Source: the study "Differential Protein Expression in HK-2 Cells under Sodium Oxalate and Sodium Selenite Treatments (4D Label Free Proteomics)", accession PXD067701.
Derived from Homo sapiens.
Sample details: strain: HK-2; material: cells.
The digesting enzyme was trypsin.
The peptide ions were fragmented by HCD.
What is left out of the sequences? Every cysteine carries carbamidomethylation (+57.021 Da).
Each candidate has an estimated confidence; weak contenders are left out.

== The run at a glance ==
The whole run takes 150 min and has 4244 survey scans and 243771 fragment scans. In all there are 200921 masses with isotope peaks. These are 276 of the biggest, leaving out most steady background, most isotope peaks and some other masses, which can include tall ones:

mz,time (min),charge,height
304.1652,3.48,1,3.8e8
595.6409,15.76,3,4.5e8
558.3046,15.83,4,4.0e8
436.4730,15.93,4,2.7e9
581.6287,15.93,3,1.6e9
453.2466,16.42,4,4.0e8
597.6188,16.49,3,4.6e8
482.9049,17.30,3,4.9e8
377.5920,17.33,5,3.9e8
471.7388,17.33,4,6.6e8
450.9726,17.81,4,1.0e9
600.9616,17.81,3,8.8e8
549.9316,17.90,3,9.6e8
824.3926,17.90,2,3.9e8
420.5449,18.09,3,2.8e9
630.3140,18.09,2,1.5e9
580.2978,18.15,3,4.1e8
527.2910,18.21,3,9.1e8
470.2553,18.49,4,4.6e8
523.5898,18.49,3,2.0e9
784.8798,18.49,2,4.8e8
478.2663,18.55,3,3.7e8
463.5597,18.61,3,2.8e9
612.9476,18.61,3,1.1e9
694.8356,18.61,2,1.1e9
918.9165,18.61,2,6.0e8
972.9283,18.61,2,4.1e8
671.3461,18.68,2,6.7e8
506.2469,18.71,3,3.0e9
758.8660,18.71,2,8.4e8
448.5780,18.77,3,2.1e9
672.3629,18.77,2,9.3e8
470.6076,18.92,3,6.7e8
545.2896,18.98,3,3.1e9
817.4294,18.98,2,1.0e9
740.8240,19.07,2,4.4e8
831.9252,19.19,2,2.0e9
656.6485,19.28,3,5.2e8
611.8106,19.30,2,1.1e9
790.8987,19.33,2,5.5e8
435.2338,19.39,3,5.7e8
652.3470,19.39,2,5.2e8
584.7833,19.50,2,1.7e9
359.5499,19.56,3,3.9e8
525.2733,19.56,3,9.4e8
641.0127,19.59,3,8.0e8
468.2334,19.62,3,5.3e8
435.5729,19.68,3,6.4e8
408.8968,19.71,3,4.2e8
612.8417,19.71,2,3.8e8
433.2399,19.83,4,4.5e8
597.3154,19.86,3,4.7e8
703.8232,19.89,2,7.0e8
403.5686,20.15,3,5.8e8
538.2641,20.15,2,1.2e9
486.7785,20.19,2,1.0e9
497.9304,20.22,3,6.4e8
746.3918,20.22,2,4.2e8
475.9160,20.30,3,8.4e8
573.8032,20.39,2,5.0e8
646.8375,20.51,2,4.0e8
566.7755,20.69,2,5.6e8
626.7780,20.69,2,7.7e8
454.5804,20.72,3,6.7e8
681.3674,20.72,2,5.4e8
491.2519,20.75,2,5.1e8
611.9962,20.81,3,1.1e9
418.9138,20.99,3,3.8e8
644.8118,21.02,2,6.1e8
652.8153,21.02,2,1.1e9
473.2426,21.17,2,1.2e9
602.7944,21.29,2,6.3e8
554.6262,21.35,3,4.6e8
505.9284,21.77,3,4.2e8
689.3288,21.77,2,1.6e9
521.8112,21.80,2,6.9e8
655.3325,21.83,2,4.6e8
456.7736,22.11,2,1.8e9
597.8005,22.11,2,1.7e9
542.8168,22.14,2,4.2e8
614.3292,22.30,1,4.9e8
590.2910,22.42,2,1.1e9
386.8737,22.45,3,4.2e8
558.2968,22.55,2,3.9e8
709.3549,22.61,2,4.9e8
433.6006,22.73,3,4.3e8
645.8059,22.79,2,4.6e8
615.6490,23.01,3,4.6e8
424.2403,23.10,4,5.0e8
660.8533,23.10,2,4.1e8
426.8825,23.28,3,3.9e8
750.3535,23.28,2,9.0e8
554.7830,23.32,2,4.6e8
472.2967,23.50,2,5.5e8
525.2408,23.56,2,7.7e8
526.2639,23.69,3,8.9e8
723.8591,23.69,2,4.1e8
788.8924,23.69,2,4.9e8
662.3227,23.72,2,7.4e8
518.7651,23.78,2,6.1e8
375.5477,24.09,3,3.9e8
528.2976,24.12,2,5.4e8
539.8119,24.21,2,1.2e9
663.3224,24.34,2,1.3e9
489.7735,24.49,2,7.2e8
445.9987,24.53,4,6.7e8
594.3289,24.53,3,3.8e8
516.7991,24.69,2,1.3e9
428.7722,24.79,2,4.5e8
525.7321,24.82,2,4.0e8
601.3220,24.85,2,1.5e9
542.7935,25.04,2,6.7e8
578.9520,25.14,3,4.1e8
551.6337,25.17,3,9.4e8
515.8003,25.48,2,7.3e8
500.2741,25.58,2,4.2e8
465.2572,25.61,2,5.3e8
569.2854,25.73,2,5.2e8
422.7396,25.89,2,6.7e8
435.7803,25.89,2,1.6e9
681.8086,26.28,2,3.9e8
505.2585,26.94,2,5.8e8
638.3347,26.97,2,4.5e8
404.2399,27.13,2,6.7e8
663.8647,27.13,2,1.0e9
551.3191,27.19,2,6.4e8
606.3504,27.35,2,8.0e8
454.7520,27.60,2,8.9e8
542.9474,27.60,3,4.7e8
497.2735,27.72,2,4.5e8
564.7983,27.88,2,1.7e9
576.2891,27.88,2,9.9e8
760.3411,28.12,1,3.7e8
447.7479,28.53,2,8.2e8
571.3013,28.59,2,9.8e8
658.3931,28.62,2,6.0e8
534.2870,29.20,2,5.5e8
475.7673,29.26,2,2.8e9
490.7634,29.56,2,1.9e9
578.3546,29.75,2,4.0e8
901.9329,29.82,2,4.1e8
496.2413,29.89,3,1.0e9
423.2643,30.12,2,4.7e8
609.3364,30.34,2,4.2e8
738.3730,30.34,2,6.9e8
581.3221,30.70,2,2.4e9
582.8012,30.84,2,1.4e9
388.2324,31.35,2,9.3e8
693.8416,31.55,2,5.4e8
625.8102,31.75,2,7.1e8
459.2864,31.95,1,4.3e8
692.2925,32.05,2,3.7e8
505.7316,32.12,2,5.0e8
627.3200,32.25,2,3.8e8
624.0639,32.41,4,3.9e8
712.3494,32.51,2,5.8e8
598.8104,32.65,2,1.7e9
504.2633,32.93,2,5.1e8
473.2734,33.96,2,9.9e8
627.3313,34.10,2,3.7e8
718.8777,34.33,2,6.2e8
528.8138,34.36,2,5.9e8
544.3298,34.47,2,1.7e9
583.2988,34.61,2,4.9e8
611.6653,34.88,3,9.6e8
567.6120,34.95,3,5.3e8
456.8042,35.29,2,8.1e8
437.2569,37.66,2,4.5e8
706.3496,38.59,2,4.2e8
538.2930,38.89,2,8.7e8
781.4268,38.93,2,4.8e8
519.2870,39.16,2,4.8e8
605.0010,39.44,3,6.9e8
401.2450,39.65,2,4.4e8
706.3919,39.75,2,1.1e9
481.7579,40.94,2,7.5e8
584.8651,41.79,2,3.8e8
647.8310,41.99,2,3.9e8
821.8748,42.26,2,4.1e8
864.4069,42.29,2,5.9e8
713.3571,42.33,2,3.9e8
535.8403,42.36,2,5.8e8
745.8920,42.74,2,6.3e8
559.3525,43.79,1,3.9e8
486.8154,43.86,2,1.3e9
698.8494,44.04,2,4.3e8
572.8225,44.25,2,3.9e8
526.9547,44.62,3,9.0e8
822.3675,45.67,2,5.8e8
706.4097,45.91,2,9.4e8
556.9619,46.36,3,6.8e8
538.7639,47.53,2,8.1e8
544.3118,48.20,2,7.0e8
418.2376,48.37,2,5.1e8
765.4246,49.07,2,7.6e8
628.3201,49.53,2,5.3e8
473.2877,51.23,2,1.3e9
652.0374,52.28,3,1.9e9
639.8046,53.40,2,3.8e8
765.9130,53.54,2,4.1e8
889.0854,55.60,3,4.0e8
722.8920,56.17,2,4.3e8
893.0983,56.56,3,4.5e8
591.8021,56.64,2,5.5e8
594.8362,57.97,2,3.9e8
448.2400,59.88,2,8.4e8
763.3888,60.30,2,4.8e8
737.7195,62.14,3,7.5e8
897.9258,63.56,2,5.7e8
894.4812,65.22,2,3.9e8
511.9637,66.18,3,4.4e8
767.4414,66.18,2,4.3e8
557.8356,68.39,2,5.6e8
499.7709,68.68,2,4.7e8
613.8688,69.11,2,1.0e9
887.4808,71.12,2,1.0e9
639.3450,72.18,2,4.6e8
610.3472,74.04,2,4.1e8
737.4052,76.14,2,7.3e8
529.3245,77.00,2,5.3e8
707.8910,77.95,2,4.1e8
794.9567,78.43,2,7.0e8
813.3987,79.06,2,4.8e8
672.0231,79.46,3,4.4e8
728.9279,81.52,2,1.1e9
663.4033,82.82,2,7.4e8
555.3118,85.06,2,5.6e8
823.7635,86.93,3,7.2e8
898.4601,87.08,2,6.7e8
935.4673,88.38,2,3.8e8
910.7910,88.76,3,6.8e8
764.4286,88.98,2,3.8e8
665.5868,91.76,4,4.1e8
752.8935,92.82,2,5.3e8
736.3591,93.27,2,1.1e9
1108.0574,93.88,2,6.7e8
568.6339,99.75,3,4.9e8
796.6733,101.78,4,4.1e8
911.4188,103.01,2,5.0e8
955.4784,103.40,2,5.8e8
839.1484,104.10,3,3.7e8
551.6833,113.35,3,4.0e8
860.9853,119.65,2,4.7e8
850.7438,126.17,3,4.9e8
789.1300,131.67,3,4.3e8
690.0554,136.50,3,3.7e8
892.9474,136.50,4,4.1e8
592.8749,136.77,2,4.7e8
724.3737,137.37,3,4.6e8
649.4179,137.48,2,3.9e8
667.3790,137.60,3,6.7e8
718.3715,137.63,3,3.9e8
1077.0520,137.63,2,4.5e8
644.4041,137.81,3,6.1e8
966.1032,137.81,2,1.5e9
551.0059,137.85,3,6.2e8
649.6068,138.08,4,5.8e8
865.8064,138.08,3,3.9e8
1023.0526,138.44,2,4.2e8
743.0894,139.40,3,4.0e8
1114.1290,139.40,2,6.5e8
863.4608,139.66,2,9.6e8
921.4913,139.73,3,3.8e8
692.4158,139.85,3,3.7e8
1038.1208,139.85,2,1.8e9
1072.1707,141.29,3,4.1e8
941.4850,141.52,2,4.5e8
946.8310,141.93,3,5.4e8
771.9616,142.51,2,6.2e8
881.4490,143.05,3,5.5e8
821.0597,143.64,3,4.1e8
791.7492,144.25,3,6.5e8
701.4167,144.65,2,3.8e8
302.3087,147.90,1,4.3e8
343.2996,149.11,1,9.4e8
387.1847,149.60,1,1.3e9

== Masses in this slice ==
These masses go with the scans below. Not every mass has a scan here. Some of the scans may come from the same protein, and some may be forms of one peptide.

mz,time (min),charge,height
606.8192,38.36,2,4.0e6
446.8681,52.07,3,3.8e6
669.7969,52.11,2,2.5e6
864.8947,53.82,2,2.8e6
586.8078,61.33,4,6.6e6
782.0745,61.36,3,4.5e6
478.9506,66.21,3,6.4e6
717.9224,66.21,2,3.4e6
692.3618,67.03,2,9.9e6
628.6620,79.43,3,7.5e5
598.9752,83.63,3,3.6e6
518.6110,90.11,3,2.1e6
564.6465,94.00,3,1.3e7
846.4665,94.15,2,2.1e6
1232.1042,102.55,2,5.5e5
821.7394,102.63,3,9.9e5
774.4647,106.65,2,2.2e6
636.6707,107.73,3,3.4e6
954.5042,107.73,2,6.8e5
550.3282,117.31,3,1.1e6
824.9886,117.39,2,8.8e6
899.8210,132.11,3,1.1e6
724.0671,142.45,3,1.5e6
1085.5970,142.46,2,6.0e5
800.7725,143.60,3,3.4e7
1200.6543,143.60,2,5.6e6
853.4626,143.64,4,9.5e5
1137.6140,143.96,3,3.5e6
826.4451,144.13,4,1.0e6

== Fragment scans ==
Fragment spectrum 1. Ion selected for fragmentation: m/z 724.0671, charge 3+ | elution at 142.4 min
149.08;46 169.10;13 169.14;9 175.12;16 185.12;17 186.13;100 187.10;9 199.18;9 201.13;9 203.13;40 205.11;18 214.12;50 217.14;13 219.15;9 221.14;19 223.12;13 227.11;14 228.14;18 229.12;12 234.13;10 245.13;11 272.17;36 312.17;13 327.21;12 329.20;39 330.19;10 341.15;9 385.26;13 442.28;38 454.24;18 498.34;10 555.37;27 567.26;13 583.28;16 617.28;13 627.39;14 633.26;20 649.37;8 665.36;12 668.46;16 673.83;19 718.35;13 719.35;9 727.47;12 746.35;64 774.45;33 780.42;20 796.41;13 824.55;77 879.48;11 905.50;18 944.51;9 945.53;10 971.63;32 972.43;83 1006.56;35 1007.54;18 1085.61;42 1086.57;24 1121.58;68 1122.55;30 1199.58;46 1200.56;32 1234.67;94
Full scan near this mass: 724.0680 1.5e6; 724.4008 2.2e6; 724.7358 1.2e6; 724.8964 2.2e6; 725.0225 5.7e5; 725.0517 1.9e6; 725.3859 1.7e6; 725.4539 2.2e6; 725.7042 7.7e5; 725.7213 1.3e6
What each peak is: y1 +R at 175.12; y2 +P at 272.17; y3 +G at 329.20; y4 +I at 442.28; y5 +L at 555.37; y6 +L at 668.46; y8 +VG at 824.55; b4 at 454.24; b5 +E at 583.28; b6 +Y at 746.35; b8 +PE at 972.43; b10 +IN at 1199.58; y3-17 at 312.17; a6 at 718.35; internal PQD at 341.15; internal PQDEY at 633.26
Peptide matches:
* IPQDEYPEINFVGLLIGPR (0.99)
Protein: Splicing factor 1 (SF1, Q15637)

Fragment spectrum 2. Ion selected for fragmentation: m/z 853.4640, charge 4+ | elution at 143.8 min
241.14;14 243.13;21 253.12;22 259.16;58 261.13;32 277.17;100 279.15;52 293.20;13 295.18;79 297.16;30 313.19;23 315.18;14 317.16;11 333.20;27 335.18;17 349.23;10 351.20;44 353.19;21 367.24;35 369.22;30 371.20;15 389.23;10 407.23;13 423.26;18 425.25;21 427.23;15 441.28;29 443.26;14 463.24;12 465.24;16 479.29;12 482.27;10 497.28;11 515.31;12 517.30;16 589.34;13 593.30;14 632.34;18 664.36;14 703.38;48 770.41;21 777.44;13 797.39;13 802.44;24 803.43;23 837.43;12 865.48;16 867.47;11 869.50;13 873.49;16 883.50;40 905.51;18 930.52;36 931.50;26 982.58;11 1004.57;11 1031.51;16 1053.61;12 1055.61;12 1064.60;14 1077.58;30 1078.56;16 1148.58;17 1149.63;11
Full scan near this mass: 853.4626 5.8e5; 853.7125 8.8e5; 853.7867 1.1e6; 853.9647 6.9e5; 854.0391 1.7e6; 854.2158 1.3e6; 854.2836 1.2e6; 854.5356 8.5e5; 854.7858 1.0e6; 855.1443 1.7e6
What each peak is: y4 at 517.30; y4^2 at 259.16; y5 +D at 632.34; y6 +A at 703.38; y7 +V at 802.44; y8 +A at 873.49; y9 +G at 930.52; y11 +AF at 1148.58; b4 at 371.20; b8 at 770.41; b9 +I at 883.50; b11 +PP at 1077.58; b4-18 at 353.19; b9-18 at 865.48; internal QAL at 313.19
Peptide matches:
* LAEGTGLQIPPAAQQALQMSGSLAFGAVADLQTR (0.90)
Protein: a variant or close relative of RNA-binding protein 39 (RBM39, Q14498)

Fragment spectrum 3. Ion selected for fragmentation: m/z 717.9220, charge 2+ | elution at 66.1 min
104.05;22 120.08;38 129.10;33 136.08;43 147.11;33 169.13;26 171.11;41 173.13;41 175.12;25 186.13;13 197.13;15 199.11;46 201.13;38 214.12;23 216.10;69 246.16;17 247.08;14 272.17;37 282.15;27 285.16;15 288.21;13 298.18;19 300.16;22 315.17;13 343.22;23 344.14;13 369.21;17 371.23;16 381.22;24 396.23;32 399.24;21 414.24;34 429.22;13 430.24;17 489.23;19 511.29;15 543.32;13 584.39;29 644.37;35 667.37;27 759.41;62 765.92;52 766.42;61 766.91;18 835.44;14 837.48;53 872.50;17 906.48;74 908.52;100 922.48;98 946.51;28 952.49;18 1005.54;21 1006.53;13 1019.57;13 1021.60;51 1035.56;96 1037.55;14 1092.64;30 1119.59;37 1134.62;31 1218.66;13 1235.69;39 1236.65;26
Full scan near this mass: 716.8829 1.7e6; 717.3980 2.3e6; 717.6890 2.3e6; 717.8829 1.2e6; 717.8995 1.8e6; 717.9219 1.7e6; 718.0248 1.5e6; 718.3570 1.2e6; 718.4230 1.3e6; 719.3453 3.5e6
What each peak is: y1 +R at 175.12; y3 +HG at 369.21; y6 +NAL at 667.37; y8 +AV at 837.48; y9 +A at 908.52; y10 +I at 1021.60; y11 +A at 1092.64; b2 +SI at 201.13; b3 +A at 272.17; b5 +AA at 414.24; b5-18 at 396.23; a2 at 173.13; internal AAA at 214.12; internal AVN at 285.16
Peptide matches:
* SIAAAIAAVNALHGR (0.99)
Protein: RNA-binding protein 39 (RBM39, Q14498)

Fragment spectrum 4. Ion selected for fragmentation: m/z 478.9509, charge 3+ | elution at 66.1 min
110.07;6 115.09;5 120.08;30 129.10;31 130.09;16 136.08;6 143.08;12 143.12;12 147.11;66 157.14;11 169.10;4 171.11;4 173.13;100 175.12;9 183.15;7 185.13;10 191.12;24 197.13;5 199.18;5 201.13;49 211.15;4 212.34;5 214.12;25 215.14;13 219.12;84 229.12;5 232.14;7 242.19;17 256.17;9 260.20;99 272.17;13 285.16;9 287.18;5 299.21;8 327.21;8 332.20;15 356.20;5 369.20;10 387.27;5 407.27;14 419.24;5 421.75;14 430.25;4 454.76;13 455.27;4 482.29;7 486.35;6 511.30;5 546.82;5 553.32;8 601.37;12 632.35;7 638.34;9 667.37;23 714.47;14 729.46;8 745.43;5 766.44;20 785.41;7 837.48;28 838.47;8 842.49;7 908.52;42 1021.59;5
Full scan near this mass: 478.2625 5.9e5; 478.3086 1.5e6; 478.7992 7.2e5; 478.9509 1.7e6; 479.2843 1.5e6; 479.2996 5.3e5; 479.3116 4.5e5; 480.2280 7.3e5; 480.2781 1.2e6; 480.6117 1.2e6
Same neutral mass as scan 3, in a different charge state and at about the same time. Shared peaks include scan 3's b2, b3, y1, y3, y6, y8, y9 and y10.
What each peak is: y1 +R at 175.12; y2 +G at 232.14; y3 +H at 369.20; y4 +L at 482.29; y5 +A at 553.32; y6 +N at 667.37; y7 +V at 766.44; y8 +A at 837.48; y8^2 at 419.24; y9 +A at 908.52; y9^2 at 454.76; y10 +I at 1021.59; y10^2 at 511.30; y11^2 +A at 546.82; b2 +SI at 201.13; b3 +A at 272.17; a2 at 173.13; internal AAA at 214.12; internal IAA at 256.17; internal AVN at 285.16; internal IAAA at 327.21; internal AAVN at 356.20; Imm-H at 110.07
Peptide matches:
* SIAAAIAAVNALHGR (0.99)
Protein: RNA-binding protein 39 (RBM39, Q14498)

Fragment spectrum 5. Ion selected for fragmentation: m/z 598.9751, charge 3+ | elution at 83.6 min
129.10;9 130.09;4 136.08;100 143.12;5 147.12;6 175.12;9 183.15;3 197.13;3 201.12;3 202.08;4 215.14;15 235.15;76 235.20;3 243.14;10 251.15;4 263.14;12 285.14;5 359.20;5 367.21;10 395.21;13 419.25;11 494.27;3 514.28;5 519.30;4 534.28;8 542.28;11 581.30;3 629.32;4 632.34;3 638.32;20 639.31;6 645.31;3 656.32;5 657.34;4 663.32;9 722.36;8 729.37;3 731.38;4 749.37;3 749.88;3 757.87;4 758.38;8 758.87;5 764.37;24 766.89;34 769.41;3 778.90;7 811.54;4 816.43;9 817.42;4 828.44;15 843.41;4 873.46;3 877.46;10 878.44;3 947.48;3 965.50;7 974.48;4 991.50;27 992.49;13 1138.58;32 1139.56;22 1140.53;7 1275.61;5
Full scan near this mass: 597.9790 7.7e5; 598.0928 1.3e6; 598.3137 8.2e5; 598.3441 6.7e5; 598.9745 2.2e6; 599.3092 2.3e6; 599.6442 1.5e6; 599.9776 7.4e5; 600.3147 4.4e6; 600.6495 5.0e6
What each peak is: y1 +R at 175.12; y3 +ML at 419.25; y4 +D at 534.28; y5 +E at 663.32; y6 +T at 764.37; y7 +I at 877.46; y8 +N at 991.50; y9 +F at 1138.58; y10^2 +H at 638.32; y13^2 +GSL at 766.89; y14^2 +V at 816.43; b2 +YV at 263.14; b6 at 657.34; y5-18 at 645.31; y8-17 at 974.48; y10-18^2 at 629.32; y12-18^2 at 729.37; y13-17^2 at 758.38; a2 at 235.15; internal IT-18 at 197.13; internal SL at 201.12; internal IT at 215.14; internal LH at 251.15; internal HF at 285.14; internal GSLH at 395.21; Imm-Y at 136.08
Peptide matches:
* YVGSLHFNITEDMLR (0.99)
Protein: RNA-binding protein 39 (RBM39, Q14498) (or a close relative)

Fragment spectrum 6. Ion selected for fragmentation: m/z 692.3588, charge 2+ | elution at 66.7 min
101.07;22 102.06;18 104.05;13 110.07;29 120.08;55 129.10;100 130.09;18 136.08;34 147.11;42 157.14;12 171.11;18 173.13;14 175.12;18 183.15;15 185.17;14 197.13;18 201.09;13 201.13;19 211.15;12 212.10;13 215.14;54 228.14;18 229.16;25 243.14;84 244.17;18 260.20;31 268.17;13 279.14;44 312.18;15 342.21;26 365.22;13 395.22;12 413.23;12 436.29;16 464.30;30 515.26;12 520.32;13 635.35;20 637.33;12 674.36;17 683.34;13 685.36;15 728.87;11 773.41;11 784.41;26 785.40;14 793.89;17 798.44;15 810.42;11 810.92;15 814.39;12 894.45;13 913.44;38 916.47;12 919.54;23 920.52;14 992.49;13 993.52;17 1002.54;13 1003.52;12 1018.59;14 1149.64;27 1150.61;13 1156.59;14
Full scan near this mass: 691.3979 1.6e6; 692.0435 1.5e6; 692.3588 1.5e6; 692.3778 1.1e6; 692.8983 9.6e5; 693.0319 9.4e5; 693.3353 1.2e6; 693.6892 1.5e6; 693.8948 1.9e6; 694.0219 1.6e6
What each peak is: y1 +R at 175.12; y5 at 637.33; y6 +F at 784.41; y7 +E at 913.44; y9 +DK at 1156.59; b3 +GGL at 228.14; prec-18^2 at 683.34; Imm-E at 102.06; Imm-F at 120.08
Peptide matches:
* GGLDKEFSDIFR (0.80)
* something else (0.20)
Protein: Vesicle-fusing ATPase (NSF, P46459), if the peptide is right

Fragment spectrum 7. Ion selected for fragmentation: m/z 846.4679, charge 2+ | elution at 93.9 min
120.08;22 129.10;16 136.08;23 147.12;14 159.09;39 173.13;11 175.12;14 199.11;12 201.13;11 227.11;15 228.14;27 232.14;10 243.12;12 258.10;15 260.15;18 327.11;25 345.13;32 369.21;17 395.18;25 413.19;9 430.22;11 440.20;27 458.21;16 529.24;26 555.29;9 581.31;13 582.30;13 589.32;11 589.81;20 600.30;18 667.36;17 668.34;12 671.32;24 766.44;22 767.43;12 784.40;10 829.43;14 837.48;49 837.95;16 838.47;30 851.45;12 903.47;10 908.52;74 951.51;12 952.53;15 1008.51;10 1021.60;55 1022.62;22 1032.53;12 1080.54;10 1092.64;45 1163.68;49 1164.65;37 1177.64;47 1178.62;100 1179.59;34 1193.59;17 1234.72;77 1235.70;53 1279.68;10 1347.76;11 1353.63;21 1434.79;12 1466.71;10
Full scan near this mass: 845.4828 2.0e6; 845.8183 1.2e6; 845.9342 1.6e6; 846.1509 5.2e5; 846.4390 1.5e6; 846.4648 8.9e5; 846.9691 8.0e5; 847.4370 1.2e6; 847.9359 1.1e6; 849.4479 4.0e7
Relative to scan 4, this peptide measures about 257.09 Da heavier. Shared peaks include scan 4's y1, y2, y6, y7, y8, y9 and y10. Shifted by that mass: that scan's b2 to 458.21 (b4 here), b3 to 529.24 (b5 here).
What each peak is: y1 +R at 175.12; y2 +G at 232.14; y6 at 667.36; y7 +V at 766.44; y8 +A at 837.48; y9 +A at 908.52; y10 +I at 1021.60; y11 +A at 1092.64; y12 +A at 1163.68; y13 +A at 1234.72; y14 +I at 1347.76; y15 +S at 1434.79; b2 +CP at 258.10; b3 +S at 345.13; b4 +I at 458.21; b5 +A at 529.24; b6 +A at 600.30; b7 +A at 671.32; b8 +I at 784.40; b3-18 at 327.11; b4-18 at 440.20; b13-17 at 1193.59; a4 at 430.22; prec-17^2 at 837.95; internal SI-28 at 173.13; internal SI at 201.13
Peptide matches:
* CPSIAAAIAAVNALHGR (0.99)
Protein: RNA-binding protein 39 (RBM39, Q14498)

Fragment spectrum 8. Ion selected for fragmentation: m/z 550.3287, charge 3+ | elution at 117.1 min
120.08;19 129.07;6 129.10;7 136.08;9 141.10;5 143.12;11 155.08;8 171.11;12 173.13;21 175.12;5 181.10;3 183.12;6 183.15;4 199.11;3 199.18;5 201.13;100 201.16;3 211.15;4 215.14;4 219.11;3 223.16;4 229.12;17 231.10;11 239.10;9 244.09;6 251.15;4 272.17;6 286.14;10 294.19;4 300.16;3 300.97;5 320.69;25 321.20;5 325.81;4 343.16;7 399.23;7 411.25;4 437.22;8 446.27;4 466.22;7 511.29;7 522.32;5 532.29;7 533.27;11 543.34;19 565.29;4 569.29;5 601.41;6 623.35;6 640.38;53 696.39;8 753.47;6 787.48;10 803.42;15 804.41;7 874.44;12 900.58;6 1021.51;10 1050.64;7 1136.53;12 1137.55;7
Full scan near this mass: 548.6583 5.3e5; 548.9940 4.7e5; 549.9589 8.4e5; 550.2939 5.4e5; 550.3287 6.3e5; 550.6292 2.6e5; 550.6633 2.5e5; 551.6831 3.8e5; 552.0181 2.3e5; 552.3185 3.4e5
What each peak is: y1 +R at 175.12; y4 +GLT at 446.27; y5 +P at 543.34; y5^2 at 272.17; y6 +P at 640.38; y6^2 at 320.69; y7 +I at 753.47; y10 +PTV at 1050.64; b2 +TV at 201.13; b4 +IP at 411.25; b7 +GMP at 696.39; y6-17 at 623.35; b2-18 at 183.12; a2 at 173.13; internal GL-28 at 143.12; internal PG at 155.08; internal GL at 171.11; internal PT-18 at 181.10; internal PT at 199.11
Peptide matches:
* TVIPGMPTVIPPGLTR (0.99)
Protein: Splicing factor 1 (SF1, Q15637)

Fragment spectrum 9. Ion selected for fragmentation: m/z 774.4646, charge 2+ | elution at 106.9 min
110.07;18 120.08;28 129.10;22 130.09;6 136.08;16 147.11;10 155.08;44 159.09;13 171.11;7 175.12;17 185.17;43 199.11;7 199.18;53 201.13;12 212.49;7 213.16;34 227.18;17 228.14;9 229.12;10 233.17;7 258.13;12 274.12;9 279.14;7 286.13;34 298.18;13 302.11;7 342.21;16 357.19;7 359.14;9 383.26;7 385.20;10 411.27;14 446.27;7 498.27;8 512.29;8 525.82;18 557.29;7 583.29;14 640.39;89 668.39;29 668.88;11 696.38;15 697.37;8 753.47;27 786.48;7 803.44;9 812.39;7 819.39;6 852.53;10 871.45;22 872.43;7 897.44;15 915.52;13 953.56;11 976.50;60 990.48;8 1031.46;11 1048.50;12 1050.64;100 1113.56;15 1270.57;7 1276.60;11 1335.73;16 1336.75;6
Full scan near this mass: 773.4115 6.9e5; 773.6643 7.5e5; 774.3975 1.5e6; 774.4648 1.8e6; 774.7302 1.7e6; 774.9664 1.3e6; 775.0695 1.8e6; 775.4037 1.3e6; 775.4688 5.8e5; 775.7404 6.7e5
Compared with scan 8, this peptide measures about 101.05 Da lighter. Recurring here: that scan's y1, y4, y6, y7 and y10.
What each peak is: y1 +R at 175.12; y4 +GLT at 446.27; y6 +PP at 640.39; y7 +I at 753.47; y8 +V at 852.53; y9 +T at 953.56; y10 +P at 1050.64; y10^2 at 525.82; y13 +PGM at 1335.73; y13^2 at 668.39; b2 +VI at 213.16; b5 +PGM at 498.27; b7 +PT at 696.38; a2 at 185.17; internal PGM at 286.13; internal PTV at 298.18; internal PGMPTV at 583.29
Peptide matches:
* VIPGMPTVIPPGLTR (0.99)
Protein: Splicing factor 1 (SF1, Q15637)

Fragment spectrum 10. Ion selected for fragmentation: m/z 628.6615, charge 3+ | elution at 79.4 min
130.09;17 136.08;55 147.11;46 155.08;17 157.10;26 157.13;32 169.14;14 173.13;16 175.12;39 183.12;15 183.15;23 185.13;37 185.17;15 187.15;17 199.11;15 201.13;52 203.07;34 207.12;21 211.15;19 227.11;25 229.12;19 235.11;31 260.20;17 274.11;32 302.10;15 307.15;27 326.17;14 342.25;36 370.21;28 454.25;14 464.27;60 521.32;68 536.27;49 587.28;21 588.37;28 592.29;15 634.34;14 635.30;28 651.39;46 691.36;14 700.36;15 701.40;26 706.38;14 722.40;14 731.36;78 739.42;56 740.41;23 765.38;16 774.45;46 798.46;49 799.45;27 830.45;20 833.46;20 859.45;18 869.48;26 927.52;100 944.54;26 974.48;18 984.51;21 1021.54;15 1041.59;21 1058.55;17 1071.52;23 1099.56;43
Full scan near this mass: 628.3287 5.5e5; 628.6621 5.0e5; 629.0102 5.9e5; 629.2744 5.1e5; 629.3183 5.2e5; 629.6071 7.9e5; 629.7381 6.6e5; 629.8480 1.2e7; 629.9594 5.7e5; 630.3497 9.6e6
What each peak is: y1 +K at 147.11; y2 +C at 307.15; y5 +AVD at 592.29; y6 +V at 691.36; y9 +PDA at 974.48; y10^2 +P at 536.27; b3 +SGE at 274.11; b6 +EAL at 587.28; b7 +I at 700.36; y1-17 at 130.09
Peptide matches:
* SGEEALIIPPDAVAVDCK (0.90)
Protein: Integral membrane protein 2B (ITM2B, Q9Y287)

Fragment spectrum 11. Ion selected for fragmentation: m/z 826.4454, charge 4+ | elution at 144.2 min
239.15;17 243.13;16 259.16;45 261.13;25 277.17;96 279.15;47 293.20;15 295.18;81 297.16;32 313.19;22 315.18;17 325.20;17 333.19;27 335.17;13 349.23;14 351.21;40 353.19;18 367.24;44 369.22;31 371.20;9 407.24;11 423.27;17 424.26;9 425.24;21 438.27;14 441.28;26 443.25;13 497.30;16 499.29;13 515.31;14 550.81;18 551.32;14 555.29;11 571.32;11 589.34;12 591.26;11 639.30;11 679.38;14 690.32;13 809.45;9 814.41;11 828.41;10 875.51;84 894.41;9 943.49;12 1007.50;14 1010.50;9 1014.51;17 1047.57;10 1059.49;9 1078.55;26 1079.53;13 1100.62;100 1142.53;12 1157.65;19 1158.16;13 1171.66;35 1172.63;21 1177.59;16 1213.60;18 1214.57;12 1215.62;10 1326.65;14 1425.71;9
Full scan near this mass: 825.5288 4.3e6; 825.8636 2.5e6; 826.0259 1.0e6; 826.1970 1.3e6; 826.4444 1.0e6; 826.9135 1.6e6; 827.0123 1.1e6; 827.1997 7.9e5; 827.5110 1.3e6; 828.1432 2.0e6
What each peak is: y7 at 679.38; y9 +PV at 875.51; y9^2 at 438.27; y11 +PQ at 1100.62; y11^2 at 550.81; y12 +A at 1171.66; b6 at 690.32; b8 +FG at 894.41; b9 +L at 1007.50; b10 +A at 1078.55; b11 +V at 1177.59; internal APQ at 297.16; internal AAGL at 313.19
Peptide matches:
* DAFQEVFGLAVVVGEAGQSNIAPQPVGYAAGLK (0.60)
* something else (0.40)
Protein: Protein PRRC1 (PRRC1, Q96M27), if the peptide is right

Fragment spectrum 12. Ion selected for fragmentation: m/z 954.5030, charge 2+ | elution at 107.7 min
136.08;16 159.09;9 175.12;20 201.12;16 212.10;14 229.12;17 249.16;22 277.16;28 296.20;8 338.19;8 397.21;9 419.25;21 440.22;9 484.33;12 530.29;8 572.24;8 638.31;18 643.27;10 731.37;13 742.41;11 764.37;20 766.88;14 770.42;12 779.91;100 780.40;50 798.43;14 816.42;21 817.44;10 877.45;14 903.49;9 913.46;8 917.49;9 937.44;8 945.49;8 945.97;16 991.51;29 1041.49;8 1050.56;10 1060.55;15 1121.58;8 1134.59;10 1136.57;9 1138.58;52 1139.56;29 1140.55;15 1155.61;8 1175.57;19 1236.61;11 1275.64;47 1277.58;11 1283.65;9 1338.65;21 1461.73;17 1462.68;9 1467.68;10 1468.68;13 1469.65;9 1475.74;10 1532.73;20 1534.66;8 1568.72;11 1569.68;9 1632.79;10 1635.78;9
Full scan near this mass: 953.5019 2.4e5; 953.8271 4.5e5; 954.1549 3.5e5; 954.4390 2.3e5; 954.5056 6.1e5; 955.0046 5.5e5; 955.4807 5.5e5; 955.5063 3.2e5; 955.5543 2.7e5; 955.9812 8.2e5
Compared with scan 5, this peptide measures about 113.09 Da heavier. The peaks in common include that scan's y3, y6, y7, y8, y9, y10^2, y13^2 and y14^2. Moved by the same mass: scan 5's b6 to 770.42 (b7 here).
What each peak is: y1 +R at 175.12; y3 +ML at 419.25; y6 +TED at 764.37; y7 +I at 877.45; y8 +N at 991.51; y9 +F at 1138.58; y10 +H at 1275.64; y10^2 at 638.31; y12 +SL at 1475.74; y13 +G at 1532.73; y13^2 at 766.88; y14^2 +V at 816.42; b2 +LY at 277.16; b7 at 770.42; b8 +F at 917.49; a2 at 249.16; prec-18^2 at 945.49; prec-17^2 at 945.97; Imm-Y at 136.08
Peptide matches:
* LYVGSLHFNITEDMLR (0.99)
Protein: RNA-binding protein 39 (RBM39, Q14498) (or a close relative)

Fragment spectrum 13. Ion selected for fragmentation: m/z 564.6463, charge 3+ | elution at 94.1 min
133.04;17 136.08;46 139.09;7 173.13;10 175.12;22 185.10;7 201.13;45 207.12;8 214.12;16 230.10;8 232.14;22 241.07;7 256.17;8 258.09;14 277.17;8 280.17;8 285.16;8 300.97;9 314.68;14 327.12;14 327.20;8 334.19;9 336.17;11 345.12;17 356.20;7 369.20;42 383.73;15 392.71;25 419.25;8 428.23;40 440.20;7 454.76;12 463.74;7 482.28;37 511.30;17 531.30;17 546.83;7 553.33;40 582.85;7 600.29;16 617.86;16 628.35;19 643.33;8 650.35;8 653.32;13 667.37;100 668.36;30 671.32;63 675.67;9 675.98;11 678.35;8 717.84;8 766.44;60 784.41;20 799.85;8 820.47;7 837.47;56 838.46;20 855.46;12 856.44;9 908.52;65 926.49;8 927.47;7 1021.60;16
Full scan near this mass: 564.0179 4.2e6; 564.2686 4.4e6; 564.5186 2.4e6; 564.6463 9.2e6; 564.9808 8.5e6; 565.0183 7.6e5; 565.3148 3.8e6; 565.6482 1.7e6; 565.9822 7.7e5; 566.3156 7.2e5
The same neutral mass as scan 7, in a different charge state and at about the same time. Recurring here: that scan's b8, y1, y2, y6, y7, y8, y9 and y10.
What each peak is: y1 +R at 175.12; y2 +G at 232.14; y3 +H at 369.20; y4 +L at 482.28; y5 +A at 553.33; y5^2 at 277.17; y6 +N at 667.37; y6^2 at 334.19; y7 +V at 766.44; y7^2 at 383.73; y8 +A at 837.47; y8^2 at 419.25; y9 +A at 908.52; y9^2 at 454.76; y10 +I at 1021.60; y10^2 at 511.30; y11^2 +A at 546.83; y13^2 +AA at 617.86; b2 +CP at 258.09; b3 +S at 345.12; b6 +IAA at 600.29; b7 +A at 671.32; b8 +I at 784.41; b9 +A at 855.46; b10 +A at 926.49; y6-17 at 650.35; b3-18 at 327.12; b4-18 at 440.20; b7-18 at 653.32; a1 at 133.04; a2 at 230.10; a7 at 643.33; internal SI-28 at 173.13; internal SI at 201.13; internal VN at 214.12; internal AVN at 285.16; internal IAAA at 327.20; internal AAVN at 356.20
Peptide matches:
* CPSIAAAIAAVNALHGR (0.90)
* PCSIAAAIAAVNALHGR (0.10)
Protein: RNA-binding protein 39 (RBM39, Q14498)

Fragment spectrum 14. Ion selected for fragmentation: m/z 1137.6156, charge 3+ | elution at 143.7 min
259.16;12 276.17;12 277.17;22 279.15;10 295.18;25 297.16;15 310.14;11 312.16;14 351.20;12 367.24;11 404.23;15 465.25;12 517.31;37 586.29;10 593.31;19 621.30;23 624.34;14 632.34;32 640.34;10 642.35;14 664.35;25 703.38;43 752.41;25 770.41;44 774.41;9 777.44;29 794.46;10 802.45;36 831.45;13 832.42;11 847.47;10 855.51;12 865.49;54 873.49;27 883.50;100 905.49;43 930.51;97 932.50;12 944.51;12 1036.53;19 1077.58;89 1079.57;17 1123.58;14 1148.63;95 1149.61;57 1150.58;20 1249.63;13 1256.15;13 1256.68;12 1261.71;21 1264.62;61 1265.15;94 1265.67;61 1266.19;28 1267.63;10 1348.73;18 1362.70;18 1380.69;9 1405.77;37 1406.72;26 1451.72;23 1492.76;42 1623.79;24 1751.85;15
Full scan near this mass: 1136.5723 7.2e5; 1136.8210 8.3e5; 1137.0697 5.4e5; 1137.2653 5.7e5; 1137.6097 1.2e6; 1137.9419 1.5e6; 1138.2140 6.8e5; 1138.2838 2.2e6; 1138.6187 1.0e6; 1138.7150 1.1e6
Same neutral mass as scan 2, at another charge and at about the same time. The peaks in common include scan 2's b9, y4, y4^2, y5, y6, y7, y8 and y9.
What each peak is: y2 +TR at 276.17; y3 +Q at 404.23; y4 +L at 517.31; y4^2 at 259.16; y5 +D at 632.34; y6 +A at 703.38; y7 +V at 802.45; y8 +A at 873.49; y9 +G at 930.51; y10 +F at 1077.58; y12 +LA at 1261.71; y13 +S at 1348.73; y14 +G at 1405.77; b7 at 642.35; b8 +Q at 770.41; b9 +I at 883.50; y22-17^2 at 1123.58; y25-17^2 at 1256.15; b7-18 at 624.34; b8-18 at 752.41; b9-18 at 865.49; a9 at 855.51; internal PPAAQ at 465.25; internal PPAAQQ at 593.31
Peptide matches:
* LAEGTGLQIPPAAQQALQMSGSLAFGAVADLQTR (0.99)
Protein: a variant or close relative of RNA-binding protein 39 (RBM39, Q14498)

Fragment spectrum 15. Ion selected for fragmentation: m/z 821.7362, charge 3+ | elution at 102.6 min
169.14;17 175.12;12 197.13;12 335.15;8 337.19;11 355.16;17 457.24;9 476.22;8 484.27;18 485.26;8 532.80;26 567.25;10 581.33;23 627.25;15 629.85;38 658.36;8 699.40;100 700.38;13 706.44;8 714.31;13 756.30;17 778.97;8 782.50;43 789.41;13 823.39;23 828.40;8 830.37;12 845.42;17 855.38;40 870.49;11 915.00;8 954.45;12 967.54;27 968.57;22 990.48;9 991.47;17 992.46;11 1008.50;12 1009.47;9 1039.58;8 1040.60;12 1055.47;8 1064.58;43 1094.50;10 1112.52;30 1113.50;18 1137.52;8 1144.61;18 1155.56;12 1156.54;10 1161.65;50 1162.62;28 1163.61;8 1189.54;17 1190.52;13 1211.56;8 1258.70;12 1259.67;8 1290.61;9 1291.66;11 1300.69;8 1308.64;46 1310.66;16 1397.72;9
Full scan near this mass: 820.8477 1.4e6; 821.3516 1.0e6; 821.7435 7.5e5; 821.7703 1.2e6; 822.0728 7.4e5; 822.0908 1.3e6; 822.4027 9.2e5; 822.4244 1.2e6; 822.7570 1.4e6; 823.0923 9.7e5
What each peak is: y1 +R at 175.12; y2 +C at 335.15; y4 +YE at 627.25; y5 +E at 756.30; y6 +V at 855.38; y7 +V at 954.45; y8 +T at 1055.47; y9 +G at 1112.52; y10 +V at 1211.56; y11 +P at 1308.64; b7 at 845.42; b8 +Y at 1008.50; b9 +F at 1155.56; y9-18 at 1094.50; y11-18 at 1290.61; b7-17 at 828.40; b8-18 at 990.48; b8-17 at 991.47; b9-18 at 1137.52
Peptide matches:
* QPYITQNYFPVGTVVEYECR (0.99)
Protein: Complement decay-accelerating factor (CD55, P08174)

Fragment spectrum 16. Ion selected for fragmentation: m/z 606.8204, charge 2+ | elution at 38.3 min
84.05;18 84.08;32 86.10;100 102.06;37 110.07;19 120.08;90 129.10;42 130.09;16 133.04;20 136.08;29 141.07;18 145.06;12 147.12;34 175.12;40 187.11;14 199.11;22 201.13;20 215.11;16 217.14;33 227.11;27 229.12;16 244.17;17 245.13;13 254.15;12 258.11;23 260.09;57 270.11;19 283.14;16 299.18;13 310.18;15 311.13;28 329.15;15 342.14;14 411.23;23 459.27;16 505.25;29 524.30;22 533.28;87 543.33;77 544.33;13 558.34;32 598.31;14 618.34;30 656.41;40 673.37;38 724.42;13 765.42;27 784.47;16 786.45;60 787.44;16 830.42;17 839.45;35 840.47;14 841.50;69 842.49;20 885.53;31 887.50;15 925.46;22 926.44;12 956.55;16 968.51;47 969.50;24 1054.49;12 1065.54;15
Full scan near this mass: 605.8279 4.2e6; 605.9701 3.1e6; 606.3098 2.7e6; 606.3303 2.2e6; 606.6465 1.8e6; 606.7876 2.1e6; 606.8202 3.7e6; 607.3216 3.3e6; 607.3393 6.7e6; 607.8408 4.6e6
What each peak is: y1 +K at 147.12; y2 +Y at 310.18; y3 +T at 411.23; y4 +I at 524.30; y6 +TV at 724.42; y7 +D at 839.45; y8 +E at 968.51; y9 +P at 1065.54; y9^2 at 533.28; b2 +FP at 245.13; y1-18 at 129.10; y1-17 at 130.09; a2 at 217.14; prec-17^2 at 598.31; Imm-E-18 at 84.05; Imm-K-17 at 84.08; Imm-L/I at 86.10; Imm-E at 102.06; Imm-F at 120.08; Imm-Y at 136.08
Peptide matches:
* FPEDTVITYK (0.99)
Protein: Complement decay-accelerating factor (CD55, P08174)

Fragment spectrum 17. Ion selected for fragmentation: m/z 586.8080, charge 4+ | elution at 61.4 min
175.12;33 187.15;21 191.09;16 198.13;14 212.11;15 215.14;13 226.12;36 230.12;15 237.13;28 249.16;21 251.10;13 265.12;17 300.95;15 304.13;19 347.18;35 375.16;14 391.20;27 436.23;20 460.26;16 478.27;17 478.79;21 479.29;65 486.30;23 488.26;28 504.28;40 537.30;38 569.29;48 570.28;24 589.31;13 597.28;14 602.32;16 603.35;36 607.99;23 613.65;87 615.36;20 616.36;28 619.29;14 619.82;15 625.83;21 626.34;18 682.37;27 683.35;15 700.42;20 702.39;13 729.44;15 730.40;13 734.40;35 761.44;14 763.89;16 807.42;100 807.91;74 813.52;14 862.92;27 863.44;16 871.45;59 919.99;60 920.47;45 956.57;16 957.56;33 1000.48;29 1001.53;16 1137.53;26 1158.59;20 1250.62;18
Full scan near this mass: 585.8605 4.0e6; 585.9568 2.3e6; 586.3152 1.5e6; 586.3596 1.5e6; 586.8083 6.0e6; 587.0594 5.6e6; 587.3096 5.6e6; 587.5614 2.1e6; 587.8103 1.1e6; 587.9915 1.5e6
What each peak is: y1 +R at 175.12; y3 +TD at 391.20; y4 +I at 504.28; y5 +V at 603.35; y6 +M at 734.40; y7 +H at 871.45; y7^2 at 436.23; y8 +E at 1000.48; y9 +H at 1137.53; y9^2 at 569.29; y10 +I at 1250.62; y10^2 at 625.83; y11^2 +L at 682.37; y12^2 +Y at 763.89; y13^2 +S at 807.42; y15^3 +PQ at 613.65; b3 +AGT at 230.12; b3-18 at 212.11; b4-18 at 375.16; b5-18 at 488.26; b15-17^2 at 862.92; internal PQSYLI at 702.39
Peptide matches:
* AGTYLPQSYLIHEHMVITDR (0.99)
Protein: Integral membrane protein 2B (ITM2B, Q9Y287)

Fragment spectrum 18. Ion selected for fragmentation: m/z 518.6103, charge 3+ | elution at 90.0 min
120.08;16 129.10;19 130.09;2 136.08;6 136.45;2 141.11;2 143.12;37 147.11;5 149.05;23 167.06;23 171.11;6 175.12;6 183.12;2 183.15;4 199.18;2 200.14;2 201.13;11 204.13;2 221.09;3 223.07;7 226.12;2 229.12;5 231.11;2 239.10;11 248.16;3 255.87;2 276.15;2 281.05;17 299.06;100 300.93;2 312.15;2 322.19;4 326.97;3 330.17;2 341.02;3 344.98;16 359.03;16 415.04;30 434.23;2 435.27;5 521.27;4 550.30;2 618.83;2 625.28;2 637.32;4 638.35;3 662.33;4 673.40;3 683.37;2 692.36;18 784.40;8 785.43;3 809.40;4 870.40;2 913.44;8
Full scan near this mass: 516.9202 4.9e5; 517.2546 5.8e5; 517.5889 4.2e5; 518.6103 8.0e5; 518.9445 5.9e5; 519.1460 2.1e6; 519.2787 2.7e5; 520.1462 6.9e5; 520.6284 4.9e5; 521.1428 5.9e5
What each peak is: y1 +R at 175.12; y2 +F at 322.19; y3 +I at 435.27; y4 +D at 550.30; y5 +S at 637.32; y6 +F at 784.40; y7 +E at 913.44; y8^2 +K at 521.27; y12^2 at 692.36; b2 +GI at 171.11; a2 at 143.12; a3 at 200.14; Imm-F at 120.08
Peptide matches:
* GIGGLDKEFSDIFR (0.99)
Protein: Vesicle-fusing ATPase (NSF, P46459)

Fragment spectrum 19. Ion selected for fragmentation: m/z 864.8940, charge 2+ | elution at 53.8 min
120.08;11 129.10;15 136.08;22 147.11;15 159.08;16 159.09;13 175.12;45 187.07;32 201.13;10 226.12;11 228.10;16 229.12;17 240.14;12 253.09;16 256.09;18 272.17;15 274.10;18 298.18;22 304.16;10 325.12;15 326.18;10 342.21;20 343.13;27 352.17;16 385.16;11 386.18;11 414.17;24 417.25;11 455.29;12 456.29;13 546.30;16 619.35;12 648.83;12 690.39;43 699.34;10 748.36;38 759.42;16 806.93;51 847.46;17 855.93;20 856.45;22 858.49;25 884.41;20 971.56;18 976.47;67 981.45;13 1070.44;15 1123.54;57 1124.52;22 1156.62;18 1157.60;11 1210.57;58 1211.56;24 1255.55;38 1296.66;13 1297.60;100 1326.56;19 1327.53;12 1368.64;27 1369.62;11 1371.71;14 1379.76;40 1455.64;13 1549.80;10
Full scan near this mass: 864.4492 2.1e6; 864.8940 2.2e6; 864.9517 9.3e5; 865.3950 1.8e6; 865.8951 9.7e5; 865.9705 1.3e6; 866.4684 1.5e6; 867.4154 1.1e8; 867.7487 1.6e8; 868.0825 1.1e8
What each peak is: y1 +R at 175.12; y2 +E at 304.16; y3 +L at 417.25; y6 +SDE at 748.36; y8 +LD at 976.47; y9 +F at 1123.54; y10 +S at 1210.57; y11 +S at 1297.60; y12 +A at 1368.64; b2 +DA at 187.07; b3 +S at 274.10; b3-18 at 256.09; b4-18 at 343.13; b5-18 at 414.17; a2 at 159.08; internal LD-28 at 201.13; internal LD at 229.12; Imm-F at 120.08
Peptide matches:
* DASSASSFLDSDELER (0.99)
Protein: RNA-binding protein 39 (RBM39, Q14498)

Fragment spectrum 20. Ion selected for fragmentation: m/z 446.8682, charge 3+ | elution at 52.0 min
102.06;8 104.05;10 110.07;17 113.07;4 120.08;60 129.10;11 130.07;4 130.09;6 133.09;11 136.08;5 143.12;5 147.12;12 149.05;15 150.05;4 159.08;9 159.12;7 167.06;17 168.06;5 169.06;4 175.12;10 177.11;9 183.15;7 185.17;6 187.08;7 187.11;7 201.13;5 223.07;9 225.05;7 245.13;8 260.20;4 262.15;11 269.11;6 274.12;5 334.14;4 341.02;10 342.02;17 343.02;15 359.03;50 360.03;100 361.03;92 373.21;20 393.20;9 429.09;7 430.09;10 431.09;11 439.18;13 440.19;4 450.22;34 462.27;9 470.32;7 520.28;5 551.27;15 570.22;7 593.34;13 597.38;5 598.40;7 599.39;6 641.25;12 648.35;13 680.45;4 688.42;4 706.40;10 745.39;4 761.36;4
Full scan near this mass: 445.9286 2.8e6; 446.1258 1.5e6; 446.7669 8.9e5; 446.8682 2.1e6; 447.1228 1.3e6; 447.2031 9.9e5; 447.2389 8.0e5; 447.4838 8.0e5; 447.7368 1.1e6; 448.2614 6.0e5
What each peak is: y1 +R at 175.12; y2 +S at 262.15; y3 +M at 393.20; y4 +G at 450.22; y5 +T at 551.27; b3 +DWH at 439.18; b4 +M at 570.22; b5 +A at 641.25; y2-17 at 245.13; a2 at 274.12; Imm-M at 104.05; Imm-H at 110.07; Imm-F at 120.08
Peptide matches:
* DWHMAFTGMSR (0.99)
Protein: Protein PRRC1 (PRRC1, Q96M27)

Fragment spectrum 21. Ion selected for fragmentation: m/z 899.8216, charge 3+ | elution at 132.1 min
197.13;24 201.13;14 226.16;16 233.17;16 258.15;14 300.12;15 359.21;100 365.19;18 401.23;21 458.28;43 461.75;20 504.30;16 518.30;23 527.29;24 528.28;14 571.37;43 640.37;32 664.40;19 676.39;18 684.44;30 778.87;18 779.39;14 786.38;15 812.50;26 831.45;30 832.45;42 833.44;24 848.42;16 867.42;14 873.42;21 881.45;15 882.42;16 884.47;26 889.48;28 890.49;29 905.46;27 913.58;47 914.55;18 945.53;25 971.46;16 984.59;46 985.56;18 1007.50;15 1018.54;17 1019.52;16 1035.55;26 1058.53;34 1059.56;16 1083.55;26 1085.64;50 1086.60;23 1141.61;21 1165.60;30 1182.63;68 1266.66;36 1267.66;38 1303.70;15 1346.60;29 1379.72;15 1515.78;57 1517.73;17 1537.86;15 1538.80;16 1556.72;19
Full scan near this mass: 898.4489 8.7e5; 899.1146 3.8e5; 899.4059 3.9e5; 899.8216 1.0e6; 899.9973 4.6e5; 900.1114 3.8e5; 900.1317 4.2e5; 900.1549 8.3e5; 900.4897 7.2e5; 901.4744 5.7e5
What each peak is: y3 +PSR at 359.21; y4 +V at 458.28; y5 +L at 571.37; y6 +L at 684.44; y7 +Q at 812.50; y9 +AT at 984.59; y10 +T at 1085.64; y12 +SM at 1303.70; y14 +PD at 1515.78; b2 +VP at 197.13; b8^2 at 461.75; b9 +L at 1035.55; b9^2 at 518.30; b10 +F at 1182.63; b18^2 at 1007.50; b8-17 at 905.46; b9-17 at 1018.54; b10-17 at 1165.60; b15-18^2 at 848.42; internal PDS at 300.12
Peptide matches:
* VPLPTYHNLFPDSMTATQLLVPSR (0.90)
Protein: RNA-binding protein 39 (RBM39, Q14498)

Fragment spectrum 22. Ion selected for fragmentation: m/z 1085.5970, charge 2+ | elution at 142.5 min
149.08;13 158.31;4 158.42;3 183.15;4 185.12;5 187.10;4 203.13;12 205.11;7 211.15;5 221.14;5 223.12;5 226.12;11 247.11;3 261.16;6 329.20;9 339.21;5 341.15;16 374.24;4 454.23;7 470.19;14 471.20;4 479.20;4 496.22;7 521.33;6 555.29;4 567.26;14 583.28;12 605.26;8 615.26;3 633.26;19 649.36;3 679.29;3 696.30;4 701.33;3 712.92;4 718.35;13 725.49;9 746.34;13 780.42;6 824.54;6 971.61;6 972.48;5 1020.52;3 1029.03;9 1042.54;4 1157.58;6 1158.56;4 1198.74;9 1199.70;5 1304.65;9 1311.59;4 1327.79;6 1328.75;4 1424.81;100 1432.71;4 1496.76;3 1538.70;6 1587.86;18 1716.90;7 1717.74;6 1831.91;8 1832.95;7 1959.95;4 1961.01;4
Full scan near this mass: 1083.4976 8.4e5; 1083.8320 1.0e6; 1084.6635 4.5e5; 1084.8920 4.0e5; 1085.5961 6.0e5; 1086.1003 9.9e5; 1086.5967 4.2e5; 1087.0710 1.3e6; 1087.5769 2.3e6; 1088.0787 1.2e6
The same neutral mass as scan 1, at another charge and at about the same time. Shared peaks include that scan's b4, b5, b6, y3 and y8.
What each peak is: y3 +GPR at 329.20; y7 at 725.49; y8 +V at 824.54; y9 +F at 971.61; y11 +IN at 1198.74; y12 +E at 1327.79; y13^2 +P at 712.92; y18^2 at 1029.03; b2 +IP at 211.15; b3 +Q at 339.21; b4 +D at 454.23; b5 +E at 583.28; b6 +Y at 746.34; y18-17^2 at 1020.52; a2 at 183.15; a6 at 718.35; internal PQD at 341.15; internal PQDE at 470.19; internal PQDEY at 633.26
Peptide matches:
* IPQDEYPEINFVGLLIGPR (0.99)
Protein: Splicing factor 1 (SF1, Q15637)

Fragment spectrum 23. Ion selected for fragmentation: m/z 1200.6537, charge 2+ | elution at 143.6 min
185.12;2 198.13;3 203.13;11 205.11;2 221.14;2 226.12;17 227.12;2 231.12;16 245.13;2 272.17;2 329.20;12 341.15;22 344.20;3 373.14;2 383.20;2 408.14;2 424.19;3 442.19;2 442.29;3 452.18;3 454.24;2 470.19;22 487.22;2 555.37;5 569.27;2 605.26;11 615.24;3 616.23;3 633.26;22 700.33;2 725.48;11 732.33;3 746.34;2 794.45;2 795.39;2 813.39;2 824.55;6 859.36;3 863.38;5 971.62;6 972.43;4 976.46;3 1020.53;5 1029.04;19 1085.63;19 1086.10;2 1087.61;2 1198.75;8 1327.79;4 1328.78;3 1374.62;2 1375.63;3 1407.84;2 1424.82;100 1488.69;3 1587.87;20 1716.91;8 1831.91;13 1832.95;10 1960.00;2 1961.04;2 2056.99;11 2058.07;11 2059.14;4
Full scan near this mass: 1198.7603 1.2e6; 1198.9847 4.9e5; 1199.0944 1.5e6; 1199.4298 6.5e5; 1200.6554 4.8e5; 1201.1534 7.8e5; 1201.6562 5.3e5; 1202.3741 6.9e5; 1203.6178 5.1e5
Against scan 1, the neutral mass is about 230.11 Da heavier. Shared peaks include that scan's y2, y3, y4, y5 and y8. Moved by the same mass: that scan's b5 to 813.39 (b7 here), b6 to 976.46 (b8 here).
What each peak is: y2 +PR at 272.17; y3 +G at 329.20; y4 +I at 442.29; y5 +L at 555.37; y7 +GL at 725.48; y8 +V at 824.55; y9 +F at 971.62; y10 +N at 1085.63; y11 +I at 1198.75; y12 +E at 1327.79; y13 +P at 1424.82; y14 +Y at 1587.87; y14^2 at 794.45; y15 +E at 1716.91; y17 +QD at 1960.00; y18^2 +P at 1029.04; b2 +VM at 231.12; b3 +I at 344.20; b7 at 813.39; b8 +Y at 976.46; y18-17^2 at 1020.53; b7-18 at 795.39; a2 at 203.13; internal PQ-28 at 198.13; internal PQ at 226.12; internal MI at 245.13; internal PQD at 341.15; internal QDE at 373.14; internal DEY at 408.14; internal IPQD at 454.24; internal PQDE at 470.19; internal PQDEY at 633.26
Peptide matches:
* VMIPQDEYPEINFVGLLIGPR (0.99)
Protein: Splicing factor 1 (SF1, Q15637)

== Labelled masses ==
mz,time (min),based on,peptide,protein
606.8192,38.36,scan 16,FPEDTVITYK,CD55
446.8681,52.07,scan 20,DWHMAFTGMSR,PRRC1
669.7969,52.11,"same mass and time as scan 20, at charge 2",DWHMAFTGMSR,PRRC1
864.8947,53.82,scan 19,DASSASSFLDSDELER,RBM39
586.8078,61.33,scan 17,AGTYLPQSYLIHEHMVITDR,ITM2B
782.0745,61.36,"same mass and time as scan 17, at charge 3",AGTYLPQSYLIHEHMVITDR,ITM2B
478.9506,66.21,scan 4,SIAAAIAAVNALHGR,RBM39
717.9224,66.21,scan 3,SIAAAIAAVNALHGR,RBM39
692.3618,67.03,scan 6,GGLDKEFSDIFR (uncertain),"NSF, if the peptide is right"
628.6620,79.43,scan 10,SGEEALIIPPDAVAVDCK,ITM2B
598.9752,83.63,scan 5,YVGSLHFNITEDMLR,RBM39 (or a close relative)
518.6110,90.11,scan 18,GIGGLDKEFSDIFR,NSF
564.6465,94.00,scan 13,CPSIAAAIAAVNALHGR,RBM39
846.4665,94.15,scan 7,CPSIAAAIAAVNALHGR,RBM39
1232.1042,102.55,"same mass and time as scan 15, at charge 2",QPYITQNYFPVGTVVEYECR,CD55
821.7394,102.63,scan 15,QPYITQNYFPVGTVVEYECR,CD55
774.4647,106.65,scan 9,VIPGMPTVIPPGLTR,SF1
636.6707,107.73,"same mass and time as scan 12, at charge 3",LYVGSLHFNITEDMLR,RBM39 (or a close relative)
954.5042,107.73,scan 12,LYVGSLHFNITEDMLR,RBM39 (or a close relative)
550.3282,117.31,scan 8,TVIPGMPTVIPPGLTR,SF1
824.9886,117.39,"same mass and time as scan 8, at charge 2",TVIPGMPTVIPPGLTR,SF1
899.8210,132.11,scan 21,VPLPTYHNLFPDSMTATQLLVPSR,RBM39
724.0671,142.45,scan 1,IPQDEYPEINFVGLLIGPR,SF1
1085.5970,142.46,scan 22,IPQDEYPEINFVGLLIGPR,SF1
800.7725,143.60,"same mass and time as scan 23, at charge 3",VMIPQDEYPEINFVGLLIGPR,SF1
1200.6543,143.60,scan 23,VMIPQDEYPEINFVGLLIGPR,SF1
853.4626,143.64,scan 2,LAEGTGLQIPPAAQQALQMSGSLAFGAVADLQTR,a variant or close relative of RBM39
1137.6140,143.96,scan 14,LAEGTGLQIPPAAQQALQMSGSLAFGAVADLQTR,a variant or close relative of RBM39
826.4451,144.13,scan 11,DAFQEVFGLAVVVGEAGQSNIAPQPVGYAAGLK (uncertain),"PRRC1, if the peptide is right"

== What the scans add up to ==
- Scans 1, 8, 9, 22 and 23: 4 peptides of Splicing factor 1 (SF1, Q15637). These scans cover residues 31-46 and 140-160 of its 639 residues.
- Scans 2, 3, 4, 5, 7, 12, 13, 14, 19 and 21: 7 peptides of RNA-binding protein 39 (RBM39, Q14498) or of its close relatives.
- Scans 10 and 17: 2 peptides of Integral membrane protein 2B (ITM2B, Q9Y287). These scans cover residues 22-39 and 189-208 of its 266 residues.
- Scans 15 and 16: 2 peptides of Complement decay-accelerating factor (CD55, P08174). These scans cover residues 55-64 and 111-130 of its 381 residues.